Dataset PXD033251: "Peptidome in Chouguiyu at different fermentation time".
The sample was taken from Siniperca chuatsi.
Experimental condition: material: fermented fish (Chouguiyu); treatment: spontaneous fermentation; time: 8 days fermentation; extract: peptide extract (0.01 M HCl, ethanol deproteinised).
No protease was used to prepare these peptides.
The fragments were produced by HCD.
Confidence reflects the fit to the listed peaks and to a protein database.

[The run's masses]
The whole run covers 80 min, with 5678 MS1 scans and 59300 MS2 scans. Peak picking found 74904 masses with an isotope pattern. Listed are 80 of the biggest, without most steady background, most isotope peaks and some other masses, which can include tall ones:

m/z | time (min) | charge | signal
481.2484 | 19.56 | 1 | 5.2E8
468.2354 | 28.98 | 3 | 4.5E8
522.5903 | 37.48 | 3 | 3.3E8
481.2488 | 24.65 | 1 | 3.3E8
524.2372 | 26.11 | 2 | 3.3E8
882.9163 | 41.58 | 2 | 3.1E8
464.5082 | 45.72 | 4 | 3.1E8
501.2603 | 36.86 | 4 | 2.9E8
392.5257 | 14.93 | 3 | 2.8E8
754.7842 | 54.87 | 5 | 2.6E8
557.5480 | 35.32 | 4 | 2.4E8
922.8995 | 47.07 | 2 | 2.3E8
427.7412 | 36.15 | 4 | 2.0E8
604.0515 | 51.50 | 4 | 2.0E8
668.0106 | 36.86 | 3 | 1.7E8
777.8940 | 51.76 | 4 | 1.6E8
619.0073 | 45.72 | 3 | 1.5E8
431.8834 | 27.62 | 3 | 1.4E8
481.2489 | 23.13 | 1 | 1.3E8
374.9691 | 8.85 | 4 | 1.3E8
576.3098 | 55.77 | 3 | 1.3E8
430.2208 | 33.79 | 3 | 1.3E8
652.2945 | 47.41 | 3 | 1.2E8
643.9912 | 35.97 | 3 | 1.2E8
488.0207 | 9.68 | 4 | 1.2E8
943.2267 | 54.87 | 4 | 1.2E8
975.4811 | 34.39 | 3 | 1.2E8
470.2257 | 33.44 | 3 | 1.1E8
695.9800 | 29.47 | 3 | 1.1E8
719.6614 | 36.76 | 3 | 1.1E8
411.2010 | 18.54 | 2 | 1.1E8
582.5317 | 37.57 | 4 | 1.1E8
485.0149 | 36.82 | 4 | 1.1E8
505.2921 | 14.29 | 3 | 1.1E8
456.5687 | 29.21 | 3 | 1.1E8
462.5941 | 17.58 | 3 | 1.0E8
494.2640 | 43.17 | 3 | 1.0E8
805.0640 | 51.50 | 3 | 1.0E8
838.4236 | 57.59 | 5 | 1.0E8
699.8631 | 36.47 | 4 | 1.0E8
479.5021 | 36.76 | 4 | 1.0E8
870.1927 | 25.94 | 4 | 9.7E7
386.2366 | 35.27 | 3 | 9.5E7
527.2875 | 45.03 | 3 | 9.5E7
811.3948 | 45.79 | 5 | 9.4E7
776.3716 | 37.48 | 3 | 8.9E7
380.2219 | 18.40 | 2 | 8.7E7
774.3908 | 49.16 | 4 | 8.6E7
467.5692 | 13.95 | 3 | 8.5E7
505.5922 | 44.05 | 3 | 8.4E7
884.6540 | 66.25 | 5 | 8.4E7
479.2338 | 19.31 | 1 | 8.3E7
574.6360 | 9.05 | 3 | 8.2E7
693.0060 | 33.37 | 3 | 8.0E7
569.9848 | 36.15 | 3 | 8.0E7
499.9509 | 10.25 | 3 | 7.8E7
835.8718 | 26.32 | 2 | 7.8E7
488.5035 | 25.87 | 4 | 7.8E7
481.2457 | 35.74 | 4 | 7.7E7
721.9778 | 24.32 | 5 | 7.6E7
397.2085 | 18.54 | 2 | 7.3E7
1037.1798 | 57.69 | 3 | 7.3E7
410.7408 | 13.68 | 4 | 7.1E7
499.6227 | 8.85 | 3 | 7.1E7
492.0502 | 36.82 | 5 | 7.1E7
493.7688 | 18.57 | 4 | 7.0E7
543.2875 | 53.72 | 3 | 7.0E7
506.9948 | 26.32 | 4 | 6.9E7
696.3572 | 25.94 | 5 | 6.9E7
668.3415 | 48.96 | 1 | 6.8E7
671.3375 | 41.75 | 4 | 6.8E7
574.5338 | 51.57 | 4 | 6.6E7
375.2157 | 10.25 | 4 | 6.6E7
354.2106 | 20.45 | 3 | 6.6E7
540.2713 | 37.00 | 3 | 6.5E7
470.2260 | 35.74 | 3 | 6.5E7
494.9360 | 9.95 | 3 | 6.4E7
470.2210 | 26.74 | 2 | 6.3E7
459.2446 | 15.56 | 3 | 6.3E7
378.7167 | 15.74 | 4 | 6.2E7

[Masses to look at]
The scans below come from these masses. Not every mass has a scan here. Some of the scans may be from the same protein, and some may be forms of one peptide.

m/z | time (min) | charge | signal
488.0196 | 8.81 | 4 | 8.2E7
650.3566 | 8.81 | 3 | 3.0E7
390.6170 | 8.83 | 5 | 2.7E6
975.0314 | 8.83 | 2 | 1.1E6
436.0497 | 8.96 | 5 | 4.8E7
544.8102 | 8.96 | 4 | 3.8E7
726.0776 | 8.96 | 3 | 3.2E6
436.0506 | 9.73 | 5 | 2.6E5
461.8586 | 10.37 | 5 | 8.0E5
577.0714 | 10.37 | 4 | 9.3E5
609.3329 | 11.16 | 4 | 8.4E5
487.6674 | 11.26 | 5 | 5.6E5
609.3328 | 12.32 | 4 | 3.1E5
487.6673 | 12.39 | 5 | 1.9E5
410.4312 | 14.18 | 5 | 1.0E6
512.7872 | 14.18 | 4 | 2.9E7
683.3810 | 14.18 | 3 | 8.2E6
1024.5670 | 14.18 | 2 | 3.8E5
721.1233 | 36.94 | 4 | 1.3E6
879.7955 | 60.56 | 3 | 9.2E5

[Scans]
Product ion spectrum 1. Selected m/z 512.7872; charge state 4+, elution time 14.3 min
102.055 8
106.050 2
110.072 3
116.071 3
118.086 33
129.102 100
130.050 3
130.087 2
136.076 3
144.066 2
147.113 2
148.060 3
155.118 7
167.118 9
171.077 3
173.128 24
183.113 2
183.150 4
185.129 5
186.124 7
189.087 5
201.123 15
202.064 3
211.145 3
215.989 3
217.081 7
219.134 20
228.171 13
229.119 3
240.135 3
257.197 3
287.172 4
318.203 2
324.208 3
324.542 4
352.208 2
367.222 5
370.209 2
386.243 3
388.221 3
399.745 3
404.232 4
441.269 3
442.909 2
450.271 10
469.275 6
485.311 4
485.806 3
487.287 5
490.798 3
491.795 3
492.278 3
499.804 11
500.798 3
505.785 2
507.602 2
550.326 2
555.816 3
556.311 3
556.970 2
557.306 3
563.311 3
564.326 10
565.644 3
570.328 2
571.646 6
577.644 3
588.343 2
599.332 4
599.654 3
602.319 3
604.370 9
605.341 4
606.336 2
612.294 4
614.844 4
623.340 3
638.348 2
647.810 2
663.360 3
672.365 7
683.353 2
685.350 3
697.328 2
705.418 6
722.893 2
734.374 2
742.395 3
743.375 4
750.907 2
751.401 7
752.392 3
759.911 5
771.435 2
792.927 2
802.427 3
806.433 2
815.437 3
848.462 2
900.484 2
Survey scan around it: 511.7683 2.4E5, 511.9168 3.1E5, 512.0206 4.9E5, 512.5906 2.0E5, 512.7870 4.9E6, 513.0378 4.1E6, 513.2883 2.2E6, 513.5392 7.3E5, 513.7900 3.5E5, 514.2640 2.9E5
Leading candidate: VKKEGGKATVETDTGKTVTV
Reliability: very high
Peak labels:
ion	m/z
immonium E	102.055
y1	118.086
y2-H2O	201.123
b2-NH3	211.145
y2	219.134
b2	228.171
TGK internal	287.172
y3	318.203
KKE internal	386.243
TGKT internal	388.221
b8++	399.745
b9-H2O++	441.269
b9++	450.271
b4	485.311
b10-H2O++	490.798
b10++	499.804
b11-NH3++	555.816
b11++	564.326
b17+++	577.644
y6	604.370
b12-NH3++	606.336
b12++	614.844
b13-H2O++	663.360
b13++	672.365
y7	705.418
b14++	722.893
b15-H2O++	742.395
b15++	751.401
y8-H2O	802.427
b16-H2O++	806.433
b16++	815.437

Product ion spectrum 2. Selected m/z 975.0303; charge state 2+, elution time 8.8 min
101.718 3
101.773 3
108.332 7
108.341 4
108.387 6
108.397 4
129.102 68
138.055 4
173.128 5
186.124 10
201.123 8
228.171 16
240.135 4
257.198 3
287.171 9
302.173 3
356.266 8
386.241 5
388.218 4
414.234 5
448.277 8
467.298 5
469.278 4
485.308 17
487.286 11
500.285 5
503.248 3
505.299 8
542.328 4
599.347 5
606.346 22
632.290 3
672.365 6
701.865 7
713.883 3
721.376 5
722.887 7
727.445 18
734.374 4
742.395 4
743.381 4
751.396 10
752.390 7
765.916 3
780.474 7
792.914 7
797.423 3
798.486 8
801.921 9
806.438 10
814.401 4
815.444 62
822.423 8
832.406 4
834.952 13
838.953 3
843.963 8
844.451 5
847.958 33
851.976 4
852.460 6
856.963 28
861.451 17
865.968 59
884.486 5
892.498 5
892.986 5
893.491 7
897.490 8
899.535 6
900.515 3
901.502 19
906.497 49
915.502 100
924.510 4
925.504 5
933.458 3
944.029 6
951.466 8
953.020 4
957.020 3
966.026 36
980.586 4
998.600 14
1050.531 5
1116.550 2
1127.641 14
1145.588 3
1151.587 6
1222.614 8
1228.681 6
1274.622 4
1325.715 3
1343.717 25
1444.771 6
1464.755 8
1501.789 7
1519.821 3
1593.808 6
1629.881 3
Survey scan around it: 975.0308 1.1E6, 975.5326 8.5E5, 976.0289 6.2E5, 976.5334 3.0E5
Relative to scan 1, the neutral mass is about 99.07 Da lighter. The peaks in common include scan 1's b2, b4, b13++, b14++, b15++ and b16++. Shifted by that mass: scan 1's y6 to 505.299 (y5 here), y7 to 606.346 (y6 here).
Leading candidate: VKKEGGKATVETDTGKTVT
Reliability: very high
Peak labels:
ion	m/z
GK internal	186.124
y2-H2O	201.123
b2	228.171
KK internal	257.198
TGK internal	287.171
y3-H2O	302.173
b3	356.266
KKE internal	386.241
TGKT internal	388.218
y4	448.277
b4-H2O	467.298
b4	485.308
y5-H2O	487.286
y5	505.299
b5	542.328
b6	599.347
y6	606.346
b13++	672.365
b14-H2O++	713.883
y7	721.376
b14++	722.887
b7	727.445
b15-H2O++	742.395
b15++	751.396
b8-H2O	780.474
b8	798.486
b16-H2O++	806.438
b16++	815.444
y8	822.423
b17-H2O++	856.963
y17++	861.451
b17++	865.968
b9	899.535
b18-H2O++	906.497
b18++	915.502
y18++	925.504
y9-H2O	933.458
y9	951.466
prec-H2O++	966.026
b10-H2O	980.586
b10	998.600
y10	1050.531
b11	1127.641
y11	1151.587
y12	1222.614
b12	1228.681
b13-H2O	1325.715
b13	1343.717
b14	1444.771
y15	1464.755
b15	1501.789
y16	1593.808
b16	1629.881

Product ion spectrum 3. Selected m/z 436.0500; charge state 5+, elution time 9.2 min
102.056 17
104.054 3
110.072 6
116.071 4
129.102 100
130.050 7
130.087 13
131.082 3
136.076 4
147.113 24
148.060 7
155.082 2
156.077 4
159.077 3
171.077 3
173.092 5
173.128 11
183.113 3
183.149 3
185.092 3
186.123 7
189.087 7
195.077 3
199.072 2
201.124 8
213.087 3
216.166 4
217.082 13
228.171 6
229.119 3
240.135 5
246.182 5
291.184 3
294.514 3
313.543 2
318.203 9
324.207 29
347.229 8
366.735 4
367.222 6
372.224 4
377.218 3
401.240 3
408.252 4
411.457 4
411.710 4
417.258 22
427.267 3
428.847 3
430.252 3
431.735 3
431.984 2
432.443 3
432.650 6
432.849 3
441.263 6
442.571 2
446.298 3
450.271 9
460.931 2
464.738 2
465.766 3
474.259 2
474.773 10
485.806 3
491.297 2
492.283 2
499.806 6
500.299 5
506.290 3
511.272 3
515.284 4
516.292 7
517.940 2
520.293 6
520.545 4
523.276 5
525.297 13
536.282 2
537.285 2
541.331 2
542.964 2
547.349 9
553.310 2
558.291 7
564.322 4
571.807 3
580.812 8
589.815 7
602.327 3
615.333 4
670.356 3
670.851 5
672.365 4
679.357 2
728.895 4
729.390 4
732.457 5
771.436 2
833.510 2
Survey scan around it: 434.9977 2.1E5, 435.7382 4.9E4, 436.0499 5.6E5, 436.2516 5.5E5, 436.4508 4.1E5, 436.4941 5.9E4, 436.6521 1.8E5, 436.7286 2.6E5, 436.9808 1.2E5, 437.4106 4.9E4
Relative to scan 1, this peptide measures about 128.09 Da heavier. Recurring here: that scan's b2, b9++, b10++, b11++ and b13++. Shifted by that mass: scan 1's y1 to 246.182 (y2 here), y2 to 347.229 (y3 here), y3 to 446.298 (y4 here), y6 to 732.457 (y7 here), y7 to 833.510 (y8 here).
Leading candidate: VKKEGGKATVETDTGKTVTVK
Reliability: very high
Peak labels:
ion	m/z
immonium E	102.056
y1-H2O	129.102
y1-NH3	130.087
y1	147.113
b2	228.171
y2	246.182
y3	347.229
y7++	366.735
TVTV internal	401.240
y8-H2O++	408.252
y8++	417.258
prec-H2O^5	432.443
prec-NH3^5	432.650
prec-NH3^5 M+1	432.849
b9-H2O++	441.263
y4	446.298
b9++	450.271
y9-H2O++	465.766
y9++	474.773
b10-NH3++	491.297
b10++	499.806
y10-H2O++	516.292
y10++	525.297
y5	547.349
b11++	564.322
y11-H2O++	580.812
y11++	589.815
b13++	672.365
y7	732.457
y8	833.510

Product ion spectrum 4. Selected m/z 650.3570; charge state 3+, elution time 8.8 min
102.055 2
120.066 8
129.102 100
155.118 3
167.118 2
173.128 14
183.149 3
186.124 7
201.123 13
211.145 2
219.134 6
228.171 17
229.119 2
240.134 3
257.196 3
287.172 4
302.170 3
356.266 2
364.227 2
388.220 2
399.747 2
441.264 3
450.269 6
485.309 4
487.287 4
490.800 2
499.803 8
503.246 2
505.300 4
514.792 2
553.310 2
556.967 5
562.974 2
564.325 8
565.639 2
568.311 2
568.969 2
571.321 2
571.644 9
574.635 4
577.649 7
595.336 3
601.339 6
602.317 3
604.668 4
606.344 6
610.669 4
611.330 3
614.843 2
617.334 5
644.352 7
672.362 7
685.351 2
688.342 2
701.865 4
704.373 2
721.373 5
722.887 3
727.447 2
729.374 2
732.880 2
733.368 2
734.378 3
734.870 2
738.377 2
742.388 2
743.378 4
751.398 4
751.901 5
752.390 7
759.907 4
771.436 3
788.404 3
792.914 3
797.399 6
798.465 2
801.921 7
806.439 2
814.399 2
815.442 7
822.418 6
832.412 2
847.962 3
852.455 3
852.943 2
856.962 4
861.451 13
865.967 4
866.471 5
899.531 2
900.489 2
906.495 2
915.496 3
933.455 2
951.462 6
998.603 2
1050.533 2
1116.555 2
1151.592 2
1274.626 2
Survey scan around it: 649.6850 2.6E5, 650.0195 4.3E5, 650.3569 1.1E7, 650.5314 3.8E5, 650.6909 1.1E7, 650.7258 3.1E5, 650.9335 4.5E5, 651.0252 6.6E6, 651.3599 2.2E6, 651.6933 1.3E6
Same neutral mass as scan 2, in a different charge state and at about the same time. Recurring here: scan 2's y5, y6, y7, y8, y9, y10, y11 and y17++.
Leading candidate: VKKEGGKATVETDTGKTVT
Reliability: very high
Peak labels:
ion	m/z
y1-H2O	102.055
y1	120.066
GK internal	186.124
y2-H2O	201.123
b2-NH3	211.145
y2	219.134
b2	228.171
VE internal	229.119
KK internal	257.196
TGK internal	287.172
y3-H2O	302.170
b3	356.266
b7++	364.227
TGKT internal	388.220
b8++	399.747
b9-H2O++	441.264
b9++	450.269
b4	485.309
y5-H2O	487.287
b10-H2O++	490.800
b10++	499.803
y5	505.300
b11++	564.325
y17+++	574.635
y6	606.344
b12++	614.843
y18+++	617.334
prec-H2O+++	644.352
b13++	672.362
y14++	704.373
y7	721.373
b14++	722.887
b7	727.447
y15++	732.880
b15-H2O++	742.388
b15++	751.398
b15++ M+1	751.901
y16-H2O++	788.404
y16++	797.399
b16-H2O++	806.439
b16++	815.442
y8	822.418
y17-NH3++	852.943
b17-H2O++	856.962
y17++	861.451
b17++	865.967
b17++ M+1	866.471
b9	899.531
b18-H2O++	906.495
b18++	915.496
y9-H2O	933.455
y9	951.462
b10	998.603
y10	1050.533
y11	1151.592

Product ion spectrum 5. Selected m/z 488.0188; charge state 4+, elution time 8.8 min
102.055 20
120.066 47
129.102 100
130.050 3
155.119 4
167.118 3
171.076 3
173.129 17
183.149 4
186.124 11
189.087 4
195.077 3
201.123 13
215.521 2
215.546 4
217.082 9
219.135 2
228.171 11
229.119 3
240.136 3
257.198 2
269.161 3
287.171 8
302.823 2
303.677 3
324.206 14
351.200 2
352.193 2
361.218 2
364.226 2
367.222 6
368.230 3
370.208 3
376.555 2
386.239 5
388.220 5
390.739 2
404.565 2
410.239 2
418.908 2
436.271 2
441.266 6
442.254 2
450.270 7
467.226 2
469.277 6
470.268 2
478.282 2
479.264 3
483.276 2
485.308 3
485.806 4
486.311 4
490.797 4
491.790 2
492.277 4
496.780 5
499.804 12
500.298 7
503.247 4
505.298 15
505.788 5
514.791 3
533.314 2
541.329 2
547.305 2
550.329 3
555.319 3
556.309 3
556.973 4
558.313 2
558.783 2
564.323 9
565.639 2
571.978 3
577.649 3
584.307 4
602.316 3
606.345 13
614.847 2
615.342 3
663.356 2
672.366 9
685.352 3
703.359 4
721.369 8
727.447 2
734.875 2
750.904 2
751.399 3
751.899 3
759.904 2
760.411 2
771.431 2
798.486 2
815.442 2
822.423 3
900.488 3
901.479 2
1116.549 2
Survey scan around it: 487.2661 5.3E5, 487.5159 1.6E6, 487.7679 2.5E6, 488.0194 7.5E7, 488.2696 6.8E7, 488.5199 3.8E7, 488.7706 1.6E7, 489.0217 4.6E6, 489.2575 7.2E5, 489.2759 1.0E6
Same neutral mass as scan 2, at another charge and at about the same time. Recurring here: that scan's b8, b13++, b15++, b16++, y5, y6, y7 and y8.
Leading candidate: VKKEGGKATVETDTGKTVT
Reliability: very high
Peak labels:
ion	m/z
y1-H2O	102.055
y1	120.066
y2-H2O	201.123
y2	219.135
b2	228.171
TGK-H2O internal	269.161
TGK internal	287.171
y6++	303.677
b7++	364.226
KKE-H2O internal	368.230
b11+++	376.555
KKE internal	386.239
TGKT internal	388.220
b8-H2O++	390.739
b12+++	410.239
b9-H2O++	441.266
b9++	450.270
y9-H2O++	467.226
b4	485.308
b10-H2O++	490.797
b10++	499.804
y5	505.298
b11-H2O++	555.319
b11++	564.323
b17+++	577.649
y6	606.345
b12++	614.847
b13-H2O++	663.356
b13++	672.366
y7-H2O	703.359
y7	721.369
b7	727.447
b15++	751.399
b15++ M+1	751.899
b8	798.486
b16++	815.442
y8	822.423

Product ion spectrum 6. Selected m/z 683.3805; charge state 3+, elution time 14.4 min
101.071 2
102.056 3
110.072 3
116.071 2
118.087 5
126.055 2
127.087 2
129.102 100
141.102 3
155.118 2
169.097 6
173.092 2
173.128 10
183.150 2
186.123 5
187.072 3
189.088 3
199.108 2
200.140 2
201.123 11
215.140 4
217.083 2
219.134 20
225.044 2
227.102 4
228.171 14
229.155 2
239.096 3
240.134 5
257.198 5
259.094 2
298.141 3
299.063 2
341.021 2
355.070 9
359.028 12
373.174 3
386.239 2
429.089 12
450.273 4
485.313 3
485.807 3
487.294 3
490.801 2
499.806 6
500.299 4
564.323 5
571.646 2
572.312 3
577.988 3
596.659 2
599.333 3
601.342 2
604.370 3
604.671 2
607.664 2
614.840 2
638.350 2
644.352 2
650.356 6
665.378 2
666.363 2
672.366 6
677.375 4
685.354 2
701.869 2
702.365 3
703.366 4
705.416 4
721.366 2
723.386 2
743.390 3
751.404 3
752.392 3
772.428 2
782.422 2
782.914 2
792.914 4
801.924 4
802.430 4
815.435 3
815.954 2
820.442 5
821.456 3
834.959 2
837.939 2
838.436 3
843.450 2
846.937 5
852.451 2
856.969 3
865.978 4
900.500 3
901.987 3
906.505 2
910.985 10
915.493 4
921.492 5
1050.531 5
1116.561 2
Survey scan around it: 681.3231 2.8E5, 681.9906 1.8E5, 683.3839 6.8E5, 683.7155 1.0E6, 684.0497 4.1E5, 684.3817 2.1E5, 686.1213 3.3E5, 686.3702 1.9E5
The same neutral mass as scan 1, in a different charge state and at about the same time. Shared peaks include that scan's b12++, b13++, b15++, b16++, y1, y2, y6 and y7.
Leading candidate: VKKEGGKATVETDTGKTVTV
Reliability: very high
Peak labels:
ion	m/z
immonium E	102.056
y1	118.087
y2-H2O	201.123
y2	219.134
b2	228.171
KKE internal	386.239
b9++	450.273
b4	485.313
b10-H2O++	490.801
b10++	499.806
b11++	564.323
y6	604.370
b12++	614.840
y19+++	650.356
b13++	672.366
prec-H2O+++	677.375
y7	705.416
b15++	751.404
y16++	782.422
y8-H2O	802.430
b16++	815.435
y8	820.442
y17-H2O++	837.939
y17-NH3++	838.436
y17++	846.937
b17-H2O++	856.969
b17++	865.978
y18-H2O++	901.987
b18-H2O++	906.505
y18++	910.985
b18++	915.493
y9	921.492
y10	1050.531

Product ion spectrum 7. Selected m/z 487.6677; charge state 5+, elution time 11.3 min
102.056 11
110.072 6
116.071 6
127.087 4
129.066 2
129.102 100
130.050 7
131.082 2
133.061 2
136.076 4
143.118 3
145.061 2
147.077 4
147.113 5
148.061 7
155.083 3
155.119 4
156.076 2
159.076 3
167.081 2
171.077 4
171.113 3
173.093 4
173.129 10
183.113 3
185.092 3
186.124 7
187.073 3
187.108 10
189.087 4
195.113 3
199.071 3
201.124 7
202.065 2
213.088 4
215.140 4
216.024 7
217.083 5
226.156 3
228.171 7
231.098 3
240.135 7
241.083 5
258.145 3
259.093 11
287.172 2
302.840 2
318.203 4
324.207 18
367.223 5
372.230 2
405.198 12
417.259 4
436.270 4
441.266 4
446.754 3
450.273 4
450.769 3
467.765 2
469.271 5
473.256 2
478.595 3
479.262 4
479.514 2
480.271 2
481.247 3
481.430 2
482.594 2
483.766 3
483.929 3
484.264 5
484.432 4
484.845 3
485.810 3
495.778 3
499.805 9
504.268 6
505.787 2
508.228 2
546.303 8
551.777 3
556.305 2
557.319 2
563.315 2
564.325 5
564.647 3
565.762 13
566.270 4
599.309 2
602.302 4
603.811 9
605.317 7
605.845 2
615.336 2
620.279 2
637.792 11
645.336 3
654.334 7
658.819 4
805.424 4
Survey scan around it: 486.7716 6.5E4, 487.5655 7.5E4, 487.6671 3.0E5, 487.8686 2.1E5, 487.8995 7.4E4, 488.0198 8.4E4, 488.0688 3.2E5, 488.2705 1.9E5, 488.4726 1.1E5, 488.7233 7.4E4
Relative to scan 3, the neutral mass is about 258.09 Da heavier. Recurring here: scan 3's b2, b9++, b10++ and b11++. Shifted by that mass, divided by the ion's charge: that scan's y1 to 405.198 (y3 here), y2 to 504.268 (y4 here), y3 to 605.317 (y5 here), y5 to 805.424 (y7 here), y7++ to 495.778 (y9++ here).
Leading candidate: VKKEGGKATVETDTGKTVTVKEE
Reliability: very high
Peak labels:
ion	m/z
immonium E	102.056
y1-H2O	130.050
y1	148.061
b2	228.171
y2-H2O	259.093
TGK internal	287.172
y3	405.198
b9-H2O++	441.266
b9++	450.273
prec-NH3^5	484.264
y9++	495.778
b10++	499.805
y4	504.268
y10++	546.303
b11++	564.325
y11++	603.811
y5	605.317
b12-H2O++	605.845
y12-H2O++	645.336
y12++	654.334
y7	805.424

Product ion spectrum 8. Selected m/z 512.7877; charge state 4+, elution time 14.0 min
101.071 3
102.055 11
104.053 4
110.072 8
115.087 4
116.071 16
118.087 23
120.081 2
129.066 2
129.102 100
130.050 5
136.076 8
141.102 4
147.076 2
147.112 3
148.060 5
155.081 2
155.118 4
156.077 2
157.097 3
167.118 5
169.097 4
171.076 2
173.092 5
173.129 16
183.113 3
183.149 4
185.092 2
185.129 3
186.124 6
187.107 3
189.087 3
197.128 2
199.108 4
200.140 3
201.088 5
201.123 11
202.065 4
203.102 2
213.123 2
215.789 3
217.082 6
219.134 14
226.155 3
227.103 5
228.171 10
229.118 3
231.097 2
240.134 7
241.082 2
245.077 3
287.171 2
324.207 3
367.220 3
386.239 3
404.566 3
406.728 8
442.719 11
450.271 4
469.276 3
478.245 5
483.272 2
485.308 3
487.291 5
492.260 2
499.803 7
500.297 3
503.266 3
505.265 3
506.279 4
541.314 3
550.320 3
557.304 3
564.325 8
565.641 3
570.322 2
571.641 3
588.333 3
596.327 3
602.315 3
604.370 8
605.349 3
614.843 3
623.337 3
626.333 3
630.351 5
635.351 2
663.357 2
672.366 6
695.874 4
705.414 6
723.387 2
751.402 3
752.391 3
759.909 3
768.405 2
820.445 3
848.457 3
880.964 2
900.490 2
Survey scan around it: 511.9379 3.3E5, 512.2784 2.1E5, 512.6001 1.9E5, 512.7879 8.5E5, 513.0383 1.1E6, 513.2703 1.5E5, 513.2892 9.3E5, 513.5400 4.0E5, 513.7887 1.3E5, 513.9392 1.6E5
The same precursor as scan 1 and at about the same time. Recurring here: that scan's b11++, b12++, b13++, b15++, y1, y2, y6 and y7.
Leading candidate: VKKEGGKATVETDTGKTVTV
Reliability: very high
Peak labels:
ion	m/z
immonium E	102.055
y1	118.087
y2-H2O	201.123
y2	219.134
b2	228.171
TGK internal	287.171
KKE internal	386.239
b9++	450.271
b4	485.308
b10++	499.803
b11++	564.325
y6	604.370
b12++	614.843
b13-H2O++	663.357
b13++	672.366
y7	705.414
b15++	751.402
y8	820.445

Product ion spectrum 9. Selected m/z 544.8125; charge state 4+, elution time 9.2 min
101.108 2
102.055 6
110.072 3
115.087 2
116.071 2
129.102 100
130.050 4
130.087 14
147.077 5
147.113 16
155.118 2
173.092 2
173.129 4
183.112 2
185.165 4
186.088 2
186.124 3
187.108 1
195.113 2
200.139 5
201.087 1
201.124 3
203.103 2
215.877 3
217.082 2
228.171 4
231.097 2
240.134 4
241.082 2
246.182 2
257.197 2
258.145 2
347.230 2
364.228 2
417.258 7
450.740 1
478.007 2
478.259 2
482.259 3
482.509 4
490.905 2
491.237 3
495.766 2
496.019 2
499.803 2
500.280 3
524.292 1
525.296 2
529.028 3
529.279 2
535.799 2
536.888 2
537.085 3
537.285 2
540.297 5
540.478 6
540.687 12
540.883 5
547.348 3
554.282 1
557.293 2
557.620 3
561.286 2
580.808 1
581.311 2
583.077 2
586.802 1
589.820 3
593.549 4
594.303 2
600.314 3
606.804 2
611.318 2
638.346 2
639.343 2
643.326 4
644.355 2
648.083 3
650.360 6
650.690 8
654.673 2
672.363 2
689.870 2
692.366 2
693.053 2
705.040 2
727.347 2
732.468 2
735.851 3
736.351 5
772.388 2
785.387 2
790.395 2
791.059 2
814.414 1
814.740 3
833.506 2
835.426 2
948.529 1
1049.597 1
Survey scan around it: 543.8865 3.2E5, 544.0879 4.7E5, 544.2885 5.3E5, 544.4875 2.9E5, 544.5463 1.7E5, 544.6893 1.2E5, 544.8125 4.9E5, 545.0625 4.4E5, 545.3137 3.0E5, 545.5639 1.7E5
Same neutral mass as scan 3, in a different charge state and at about the same time. Shared peaks include scan 3's y2, y3, y5, y7, y8, y8++, y10++ and y11++.
Leading candidate: VKKEGGKATVETDTGKTVTVK
Reliability: very high
Peak labels:
ion	m/z
immonium K	101.108
immonium E	102.055
y1-H2O	129.102
y1-NH3	130.087
y1	147.113
b2	228.171
y2	246.182
y3	347.230
b7++	364.228
y8++	417.258
b14+++	482.259
b10++	499.803
y10++	525.296
y5	547.348
y11-H2O++	580.808
y11-NH3++	581.311
y11++	589.820
y12++	639.343
b19+++	644.355
y19+++	650.360
y19+++ M+1	650.690
b13++	672.363
y13++	689.870
y20+++	693.053
y7	732.468
y8	833.506
y9	948.529
y10	1049.597

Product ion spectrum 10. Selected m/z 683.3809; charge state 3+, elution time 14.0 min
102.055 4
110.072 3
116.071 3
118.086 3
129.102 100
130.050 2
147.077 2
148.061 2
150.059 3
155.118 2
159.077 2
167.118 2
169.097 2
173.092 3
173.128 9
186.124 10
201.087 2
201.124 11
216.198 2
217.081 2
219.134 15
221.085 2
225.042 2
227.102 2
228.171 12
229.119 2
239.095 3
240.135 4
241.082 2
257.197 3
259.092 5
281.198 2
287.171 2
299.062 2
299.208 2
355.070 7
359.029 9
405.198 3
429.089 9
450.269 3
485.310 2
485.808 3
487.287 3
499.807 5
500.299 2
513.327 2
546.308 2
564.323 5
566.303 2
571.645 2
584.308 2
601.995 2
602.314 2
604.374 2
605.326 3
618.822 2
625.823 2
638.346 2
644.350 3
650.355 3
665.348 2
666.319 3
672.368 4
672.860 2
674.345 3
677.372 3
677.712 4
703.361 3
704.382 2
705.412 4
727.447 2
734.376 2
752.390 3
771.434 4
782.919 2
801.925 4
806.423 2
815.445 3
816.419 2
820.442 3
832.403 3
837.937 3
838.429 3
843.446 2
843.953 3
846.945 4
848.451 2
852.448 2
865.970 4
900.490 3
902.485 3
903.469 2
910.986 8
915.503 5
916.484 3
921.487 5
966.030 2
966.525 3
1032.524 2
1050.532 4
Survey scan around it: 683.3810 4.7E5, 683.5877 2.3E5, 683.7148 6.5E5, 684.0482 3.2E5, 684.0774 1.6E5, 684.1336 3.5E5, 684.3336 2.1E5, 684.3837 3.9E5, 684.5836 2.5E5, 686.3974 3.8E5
The same neutral mass as scan 8, in a different charge state and at about the same time. Recurring here: that scan's b10++, b11++, b13++, y1, y2, y6, y7 and y8.
Leading candidate: VKKEGGKATVETDTGKTVTV
Reliability: very high
Peak labels:
ion	m/z
immonium E	102.055
y1	118.086
y2-H2O	201.124
y2	219.134
b2	228.171
TGK internal	287.171
b9++	450.269
b4	485.310
b10++	499.807
b11++	564.323
y11-H2O++	566.303
y6	604.374
y12++	625.823
y19+++	650.355
b13++	672.368
prec-H2O+++	677.372
prec-NH3+++	677.712
y7	705.412
b7	727.447
b16++	815.445
y8	820.442
y17-H2O++	837.937
y17-NH3++	838.429
y17++	846.945
b17++	865.970
y9-H2O	903.469
y18++	910.986
b18++	915.503
y9	921.487
b19++	966.030
y19-NH3++	966.525
y10-H2O	1032.524
y10	1050.532

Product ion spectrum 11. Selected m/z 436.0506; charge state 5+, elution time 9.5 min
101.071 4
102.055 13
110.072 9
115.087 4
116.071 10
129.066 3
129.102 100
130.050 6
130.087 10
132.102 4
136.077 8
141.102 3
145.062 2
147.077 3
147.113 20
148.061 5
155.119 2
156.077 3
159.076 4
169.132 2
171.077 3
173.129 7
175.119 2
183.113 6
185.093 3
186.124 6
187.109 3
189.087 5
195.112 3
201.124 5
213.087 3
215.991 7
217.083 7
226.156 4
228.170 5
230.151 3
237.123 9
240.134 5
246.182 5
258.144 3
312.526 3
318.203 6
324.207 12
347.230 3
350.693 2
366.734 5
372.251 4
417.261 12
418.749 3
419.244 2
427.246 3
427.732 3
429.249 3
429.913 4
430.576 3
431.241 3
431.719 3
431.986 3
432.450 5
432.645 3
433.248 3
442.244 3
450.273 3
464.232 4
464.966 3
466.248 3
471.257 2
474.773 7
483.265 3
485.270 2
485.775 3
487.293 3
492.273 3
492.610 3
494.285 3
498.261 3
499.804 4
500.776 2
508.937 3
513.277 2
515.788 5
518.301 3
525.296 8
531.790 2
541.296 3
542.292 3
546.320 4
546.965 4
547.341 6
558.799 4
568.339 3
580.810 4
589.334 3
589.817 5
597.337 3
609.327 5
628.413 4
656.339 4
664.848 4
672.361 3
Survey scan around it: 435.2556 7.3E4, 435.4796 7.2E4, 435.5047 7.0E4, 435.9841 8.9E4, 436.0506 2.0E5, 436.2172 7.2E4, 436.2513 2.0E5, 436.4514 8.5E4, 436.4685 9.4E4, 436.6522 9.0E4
Same precursor as scan 3 and at about the same time. The peaks in common include that scan's y2, y3, y5, y7++, y8++, y9++, y10++ and y11++.
Leading candidate: VKKEGGKATVETDTGKTVTVK
Reliability: very high
Peak labels:
ion	m/z
immonium E	102.055
y1-H2O	129.102
y1-NH3	130.087
y1	147.113
b2	228.170
y2	246.182
y3	347.230
y7++	366.734
y8++	417.261
prec-H2O^5	432.450
prec-NH3^5	432.645
b9++	450.273
y9++	474.773
b10++	499.804
y10++	525.296
y5	547.341
y11-H2O++	580.810
y11++	589.817
b13++	672.361

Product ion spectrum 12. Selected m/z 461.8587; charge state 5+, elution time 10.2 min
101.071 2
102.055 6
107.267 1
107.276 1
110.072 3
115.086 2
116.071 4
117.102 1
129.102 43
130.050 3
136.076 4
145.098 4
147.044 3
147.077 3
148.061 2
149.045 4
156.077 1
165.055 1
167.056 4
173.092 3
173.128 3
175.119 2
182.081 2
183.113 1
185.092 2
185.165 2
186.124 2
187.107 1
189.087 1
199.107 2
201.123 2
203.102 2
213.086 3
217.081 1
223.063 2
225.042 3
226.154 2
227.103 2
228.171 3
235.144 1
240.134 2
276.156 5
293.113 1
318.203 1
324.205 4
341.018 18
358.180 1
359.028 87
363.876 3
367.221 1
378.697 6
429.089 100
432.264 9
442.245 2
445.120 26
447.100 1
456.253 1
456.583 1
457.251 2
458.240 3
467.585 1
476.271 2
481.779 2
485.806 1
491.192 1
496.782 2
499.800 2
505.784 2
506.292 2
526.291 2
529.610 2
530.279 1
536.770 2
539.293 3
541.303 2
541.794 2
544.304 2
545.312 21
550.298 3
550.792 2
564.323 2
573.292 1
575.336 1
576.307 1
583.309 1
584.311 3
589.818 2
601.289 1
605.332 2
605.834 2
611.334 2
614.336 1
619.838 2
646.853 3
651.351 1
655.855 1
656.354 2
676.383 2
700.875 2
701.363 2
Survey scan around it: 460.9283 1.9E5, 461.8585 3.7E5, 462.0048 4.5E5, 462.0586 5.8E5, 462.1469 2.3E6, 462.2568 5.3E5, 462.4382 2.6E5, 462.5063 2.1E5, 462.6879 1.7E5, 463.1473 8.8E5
Relative to scan 9, the neutral mass is about 129.04 Da heavier. Recurring here: scan 9's b2 and b10++. Moved by the same mass, divided by the ion's charge: scan 9's y1 to 276.156 (y2 here), y3 to 476.271 (y4 here), y5 to 676.383 (y6 here), y8++ to 481.779 (y9++ here), y10++ to 589.818 (y11++ here).
Leading candidate: VKKEGGKATVETDTGKTVTVKE
Reliability: high
Peak labels:
ion	m/z
immonium E	102.055
y1-H2O	130.050
y1	148.061
b2	228.171
y2	276.156
y4	476.271
y9++	481.779
b10++	499.800
y10++	539.293
b11++	564.323
y5	575.336
y11++	589.818
y6	676.383

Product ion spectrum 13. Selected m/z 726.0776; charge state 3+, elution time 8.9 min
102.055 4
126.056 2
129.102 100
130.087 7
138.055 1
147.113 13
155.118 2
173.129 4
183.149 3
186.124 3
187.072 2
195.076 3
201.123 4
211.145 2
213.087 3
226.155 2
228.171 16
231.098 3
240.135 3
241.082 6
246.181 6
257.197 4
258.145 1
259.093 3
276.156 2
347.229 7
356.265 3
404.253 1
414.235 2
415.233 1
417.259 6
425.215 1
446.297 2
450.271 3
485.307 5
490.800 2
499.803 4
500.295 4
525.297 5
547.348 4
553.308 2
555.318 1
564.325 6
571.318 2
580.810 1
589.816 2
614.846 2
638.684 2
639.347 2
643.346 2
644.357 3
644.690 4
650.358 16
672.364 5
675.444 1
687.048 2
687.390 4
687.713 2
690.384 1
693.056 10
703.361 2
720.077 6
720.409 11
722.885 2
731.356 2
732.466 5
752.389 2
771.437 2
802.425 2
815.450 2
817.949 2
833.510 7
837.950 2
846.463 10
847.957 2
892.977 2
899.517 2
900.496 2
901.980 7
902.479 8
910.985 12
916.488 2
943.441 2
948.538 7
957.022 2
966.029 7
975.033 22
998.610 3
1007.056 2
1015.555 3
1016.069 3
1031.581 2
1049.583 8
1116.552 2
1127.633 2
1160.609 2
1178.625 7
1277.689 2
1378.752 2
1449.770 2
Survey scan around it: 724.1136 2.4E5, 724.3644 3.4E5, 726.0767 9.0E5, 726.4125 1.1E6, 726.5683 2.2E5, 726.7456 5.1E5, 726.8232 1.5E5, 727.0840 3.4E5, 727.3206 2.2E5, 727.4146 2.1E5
The same neutral mass as scan 3, at another charge and at about the same time. Recurring here: scan 3's y3, y4, y5, y7, y8, y8++, y10++ and y11++.
Leading candidate: VKKEGGKATVETDTGKTVTVK
Reliability: very high
Peak labels:
ion	m/z
immonium E	102.055
y1-H2O	129.102
y1-NH3	130.087
y1	147.113
TV-CO internal	173.129
GK internal	186.124
EG internal	187.072
TV internal	201.123
b2-NH3	211.145
ET-H2O internal	213.087
b2	228.171
ET internal	231.098
KE-H2O internal	240.135
y2	246.181
KK internal	257.197
KE internal	258.145
y3	347.229
b3	356.265
y8++	417.259
y4	446.297
b9++	450.271
b4	485.307
b10-H2O++	490.800
b10++	499.803
y10++	525.297
y5	547.348
b11-H2O++	555.318
b11++	564.325
y11-H2O++	580.810
y11++	589.816
b12++	614.846
y12++	639.347
y19+++	650.358
b13++	672.364
y6	675.444
y20+++	693.056
prec-H2O+++	720.077
prec-NH3+++	720.409
b14++	722.885
y7	732.466
b16++	815.450
y16++	817.949
y8	833.510
y17-NH3++	837.950
y17++	846.463
y18-H2O++	901.980
y18-NH3++	902.479
y18++	910.985
y9	948.538
b19-H2O++	957.022
b19++	966.029
y19++	975.033
b10	998.610
b20-NH3++	1007.056
b20++	1015.555
y10-H2O	1031.581
y10	1049.583
b11	1127.633
y11-H2O	1160.609
y11	1178.625
y12	1277.689
y13	1378.752
y14	1449.770

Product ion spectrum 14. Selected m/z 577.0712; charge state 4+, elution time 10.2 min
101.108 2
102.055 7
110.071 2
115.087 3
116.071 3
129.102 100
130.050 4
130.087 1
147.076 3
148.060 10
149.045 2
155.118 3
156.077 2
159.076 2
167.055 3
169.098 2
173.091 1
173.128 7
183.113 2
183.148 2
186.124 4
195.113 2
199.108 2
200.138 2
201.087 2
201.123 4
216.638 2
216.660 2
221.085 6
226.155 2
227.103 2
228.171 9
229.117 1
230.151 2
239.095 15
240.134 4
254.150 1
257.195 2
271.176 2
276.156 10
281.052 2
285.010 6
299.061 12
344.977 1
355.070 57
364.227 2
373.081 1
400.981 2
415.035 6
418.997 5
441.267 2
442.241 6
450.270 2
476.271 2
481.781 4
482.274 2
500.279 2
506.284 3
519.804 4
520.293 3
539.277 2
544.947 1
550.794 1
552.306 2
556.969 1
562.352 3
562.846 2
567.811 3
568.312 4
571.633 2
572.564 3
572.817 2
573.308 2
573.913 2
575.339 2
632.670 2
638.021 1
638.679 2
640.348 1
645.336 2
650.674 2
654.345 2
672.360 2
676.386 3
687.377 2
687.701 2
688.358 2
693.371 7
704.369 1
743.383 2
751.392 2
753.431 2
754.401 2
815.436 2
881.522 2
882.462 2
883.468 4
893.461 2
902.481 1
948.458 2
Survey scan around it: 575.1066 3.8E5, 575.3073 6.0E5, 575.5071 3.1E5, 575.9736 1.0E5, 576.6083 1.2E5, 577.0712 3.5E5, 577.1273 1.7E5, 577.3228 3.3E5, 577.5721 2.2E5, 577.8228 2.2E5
Same neutral mass as scan 12, in a different charge state and at about the same time. Shared peaks include scan 12's b2, y1, y2, y4, y5, y6 and y9++.
Leading candidate: VKKEGGKATVETDTGKTVTVKE
Reliability: very high
Peak labels:
ion	m/z
immonium K	101.108
immonium E	102.055
y1-H2O	130.050
y1	148.060
b2	228.171
y2	276.156
b7++	364.227
b9-H2O++	441.267
b9++	450.270
y4	476.271
y9++	481.781
y21++++	552.306
prec-H2O++++	572.564
prec-NH3++++	572.817
y5	575.339
y12-H2O++	645.336
y19+++	650.674
y12++	654.345
b13++	672.360
y6	676.386
y20+++	693.371
b15++	751.392
y14++	754.401
b16++	815.436
b9-H2O	881.522
y17++	882.462
y18-NH3++	902.481

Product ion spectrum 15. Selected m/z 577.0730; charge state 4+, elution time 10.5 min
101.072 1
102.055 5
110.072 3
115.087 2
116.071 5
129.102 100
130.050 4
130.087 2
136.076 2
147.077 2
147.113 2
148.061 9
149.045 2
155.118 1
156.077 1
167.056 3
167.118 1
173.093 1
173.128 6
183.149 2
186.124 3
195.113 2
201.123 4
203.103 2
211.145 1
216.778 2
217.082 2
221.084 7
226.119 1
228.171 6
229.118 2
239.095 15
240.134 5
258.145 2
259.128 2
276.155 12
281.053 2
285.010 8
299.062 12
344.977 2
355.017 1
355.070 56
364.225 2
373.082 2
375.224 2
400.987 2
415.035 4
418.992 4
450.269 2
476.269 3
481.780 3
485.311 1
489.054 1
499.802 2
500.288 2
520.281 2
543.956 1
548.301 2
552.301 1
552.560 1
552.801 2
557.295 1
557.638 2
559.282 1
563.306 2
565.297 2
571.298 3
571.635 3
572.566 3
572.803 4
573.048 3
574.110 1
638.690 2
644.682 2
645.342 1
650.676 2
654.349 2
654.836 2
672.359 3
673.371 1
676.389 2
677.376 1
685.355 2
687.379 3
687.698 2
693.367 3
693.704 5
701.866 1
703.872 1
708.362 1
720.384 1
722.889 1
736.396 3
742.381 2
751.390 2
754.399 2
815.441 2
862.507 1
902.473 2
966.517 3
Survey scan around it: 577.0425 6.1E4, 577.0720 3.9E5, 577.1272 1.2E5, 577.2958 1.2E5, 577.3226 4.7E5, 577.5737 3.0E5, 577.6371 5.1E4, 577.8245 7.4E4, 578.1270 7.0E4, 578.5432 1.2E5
Same neutral mass as scan 12, at another charge and at about the same time. The peaks in common include scan 12's b2, b10++, y1, y2, y4, y6 and y9++.
Leading candidate: VKKEGGKATVETDTGKTVTVKE
Reliability: very high
Peak labels:
ion	m/z
immonium E	102.055
y1-H2O	130.050
y1	148.061
b2-NH3	211.145
b2	228.171
y2-H2O	258.145
y2-NH3	259.128
y2	276.155
b7++	364.225
y3	375.224
b9++	450.269
y4	476.269
y9++	481.780
b4	485.311
b10++	499.802
y20++++	520.281
b16+++	543.956
y21++++	552.301
prec-H2O++++	572.566
prec-NH3++++	572.803
y12-H2O++	645.342
y19+++	650.676
y12++	654.349
b13++	672.359
y6	676.389
b20+++	677.376
y20+++	693.367
y20+++ M+1	693.704
y13++	703.872
b14++	722.889
b15-H2O++	742.381
b15++	751.390
y14++	754.399
b16++	815.441
y18-NH3++	902.473
y19-H2O++	966.517

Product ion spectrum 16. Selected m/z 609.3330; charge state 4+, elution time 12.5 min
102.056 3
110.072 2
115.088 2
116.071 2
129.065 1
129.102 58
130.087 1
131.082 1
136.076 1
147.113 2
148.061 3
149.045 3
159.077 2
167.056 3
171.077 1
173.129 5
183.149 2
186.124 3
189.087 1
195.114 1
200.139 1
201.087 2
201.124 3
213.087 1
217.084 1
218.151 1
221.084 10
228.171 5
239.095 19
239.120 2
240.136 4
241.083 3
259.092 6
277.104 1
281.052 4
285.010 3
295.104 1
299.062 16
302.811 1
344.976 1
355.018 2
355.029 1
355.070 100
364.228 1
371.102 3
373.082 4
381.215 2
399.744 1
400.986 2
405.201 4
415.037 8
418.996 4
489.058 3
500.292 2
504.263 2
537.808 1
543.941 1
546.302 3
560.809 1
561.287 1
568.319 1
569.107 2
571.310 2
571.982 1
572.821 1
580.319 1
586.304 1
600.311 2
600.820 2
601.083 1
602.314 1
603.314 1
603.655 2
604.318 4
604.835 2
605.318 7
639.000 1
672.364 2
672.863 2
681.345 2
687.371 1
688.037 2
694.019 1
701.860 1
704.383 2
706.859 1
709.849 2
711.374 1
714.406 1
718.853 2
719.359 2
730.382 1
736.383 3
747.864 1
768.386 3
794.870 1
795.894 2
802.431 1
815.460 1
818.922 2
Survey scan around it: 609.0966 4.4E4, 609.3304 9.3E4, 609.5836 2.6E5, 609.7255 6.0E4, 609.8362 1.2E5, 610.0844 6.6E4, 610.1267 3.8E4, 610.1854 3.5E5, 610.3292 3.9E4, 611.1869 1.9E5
The same neutral mass as scan 7, at another charge. Recurring here: that scan's b2, y1, y3, y4, y5 and y10++.
Leading candidate: VKKEGGKATVETDTGKTVTVKEE
Reliability: high
Peak labels:
ion	m/z
immonium E	102.056
y1	148.061
b2	228.171
y2-H2O	259.092
y2	277.104
b7++	364.228
b8++	399.744
y3	405.201
y4	504.263
y10++	546.302
prec-H2O++++	604.835
y5	605.318
b13++	672.364
b13++ M+1	672.863
y6	704.383
y13-H2O++	709.849
y13++	718.853
y13++ M+1	719.359
y21+++	736.383
y14++	768.386
b16++	815.460
y15++	818.922

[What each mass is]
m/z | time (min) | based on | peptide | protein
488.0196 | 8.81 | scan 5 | VKKEGGKATVETDTGKTVT | Fast skeletal muscle myosin heavy chain isoform 3 (G0YU50)
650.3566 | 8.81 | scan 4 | VKKEGGKATVETDTGKTVT | Fast skeletal muscle myosin heavy chain isoform 3 (G0YU50)
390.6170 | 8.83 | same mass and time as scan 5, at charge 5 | VKKEGGKATVETDTGKTVT | Fast skeletal muscle myosin heavy chain isoform 3 (G0YU50)
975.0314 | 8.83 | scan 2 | VKKEGGKATVETDTGKTVT | Fast skeletal muscle myosin heavy chain isoform 3 (G0YU50)
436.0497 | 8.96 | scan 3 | VKKEGGKATVETDTGKTVTVK | Fast skeletal muscle myosin heavy chain isoform 3 (G0YU50)
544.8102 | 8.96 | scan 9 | VKKEGGKATVETDTGKTVTVK | Fast skeletal muscle myosin heavy chain isoform 3 (G0YU50)
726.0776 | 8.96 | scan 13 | VKKEGGKATVETDTGKTVTVK | Fast skeletal muscle myosin heavy chain isoform 3 (G0YU50)
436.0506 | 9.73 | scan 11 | VKKEGGKATVETDTGKTVTVK | Fast skeletal muscle myosin heavy chain isoform 3 (G0YU50)
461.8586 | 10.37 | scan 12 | VKKEGGKATVETDTGKTVTVKE | Fast skeletal muscle myosin heavy chain isoform 3 (G0YU50)
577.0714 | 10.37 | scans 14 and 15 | VKKEGGKATVETDTGKTVTVKE | Fast skeletal muscle myosin heavy chain isoform 3 (G0YU50)
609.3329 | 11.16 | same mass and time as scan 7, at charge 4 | VKKEGGKATVETDTGKTVTVKEE | Fast skeletal muscle myosin heavy chain isoform 3 (G0YU50)
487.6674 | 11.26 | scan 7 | VKKEGGKATVETDTGKTVTVKEE | Fast skeletal muscle myosin heavy chain isoform 3 (G0YU50)
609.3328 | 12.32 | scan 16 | VKKEGGKATVETDTGKTVTVKEE | Fast skeletal muscle myosin heavy chain isoform 3 (G0YU50)
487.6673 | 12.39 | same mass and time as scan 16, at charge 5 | VKKEGGKATVETDTGKTVTVKEE | Fast skeletal muscle myosin heavy chain isoform 3 (G0YU50)
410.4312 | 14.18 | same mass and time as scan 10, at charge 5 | VKKEGGKATVETDTGKTVTV | Fast skeletal muscle myosin heavy chain isoform 3 (G0YU50)
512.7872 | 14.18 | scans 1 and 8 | VKKEGGKATVETDTGKTVTV | Fast skeletal muscle myosin heavy chain isoform 3 (G0YU50)
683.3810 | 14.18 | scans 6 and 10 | VKKEGGKATVETDTGKTVTV | Fast skeletal muscle myosin heavy chain isoform 3 (G0YU50)
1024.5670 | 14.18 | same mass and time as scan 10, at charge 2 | VKKEGGKATVETDTGKTVTV | Fast skeletal muscle myosin heavy chain isoform 3 (G0YU50)
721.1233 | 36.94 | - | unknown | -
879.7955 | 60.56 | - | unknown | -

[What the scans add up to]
- Scans 1, 2, 3, 4, 5, 6, 7, 8, 9, 10, 11, 12, 13, 14, 15 and 16: 5 peptides of Fast skeletal muscle myosin heavy chain isoform 3 (G0YU50, Siniperca chuatsi). These scans cover residues 53-75 of its 1937 residues.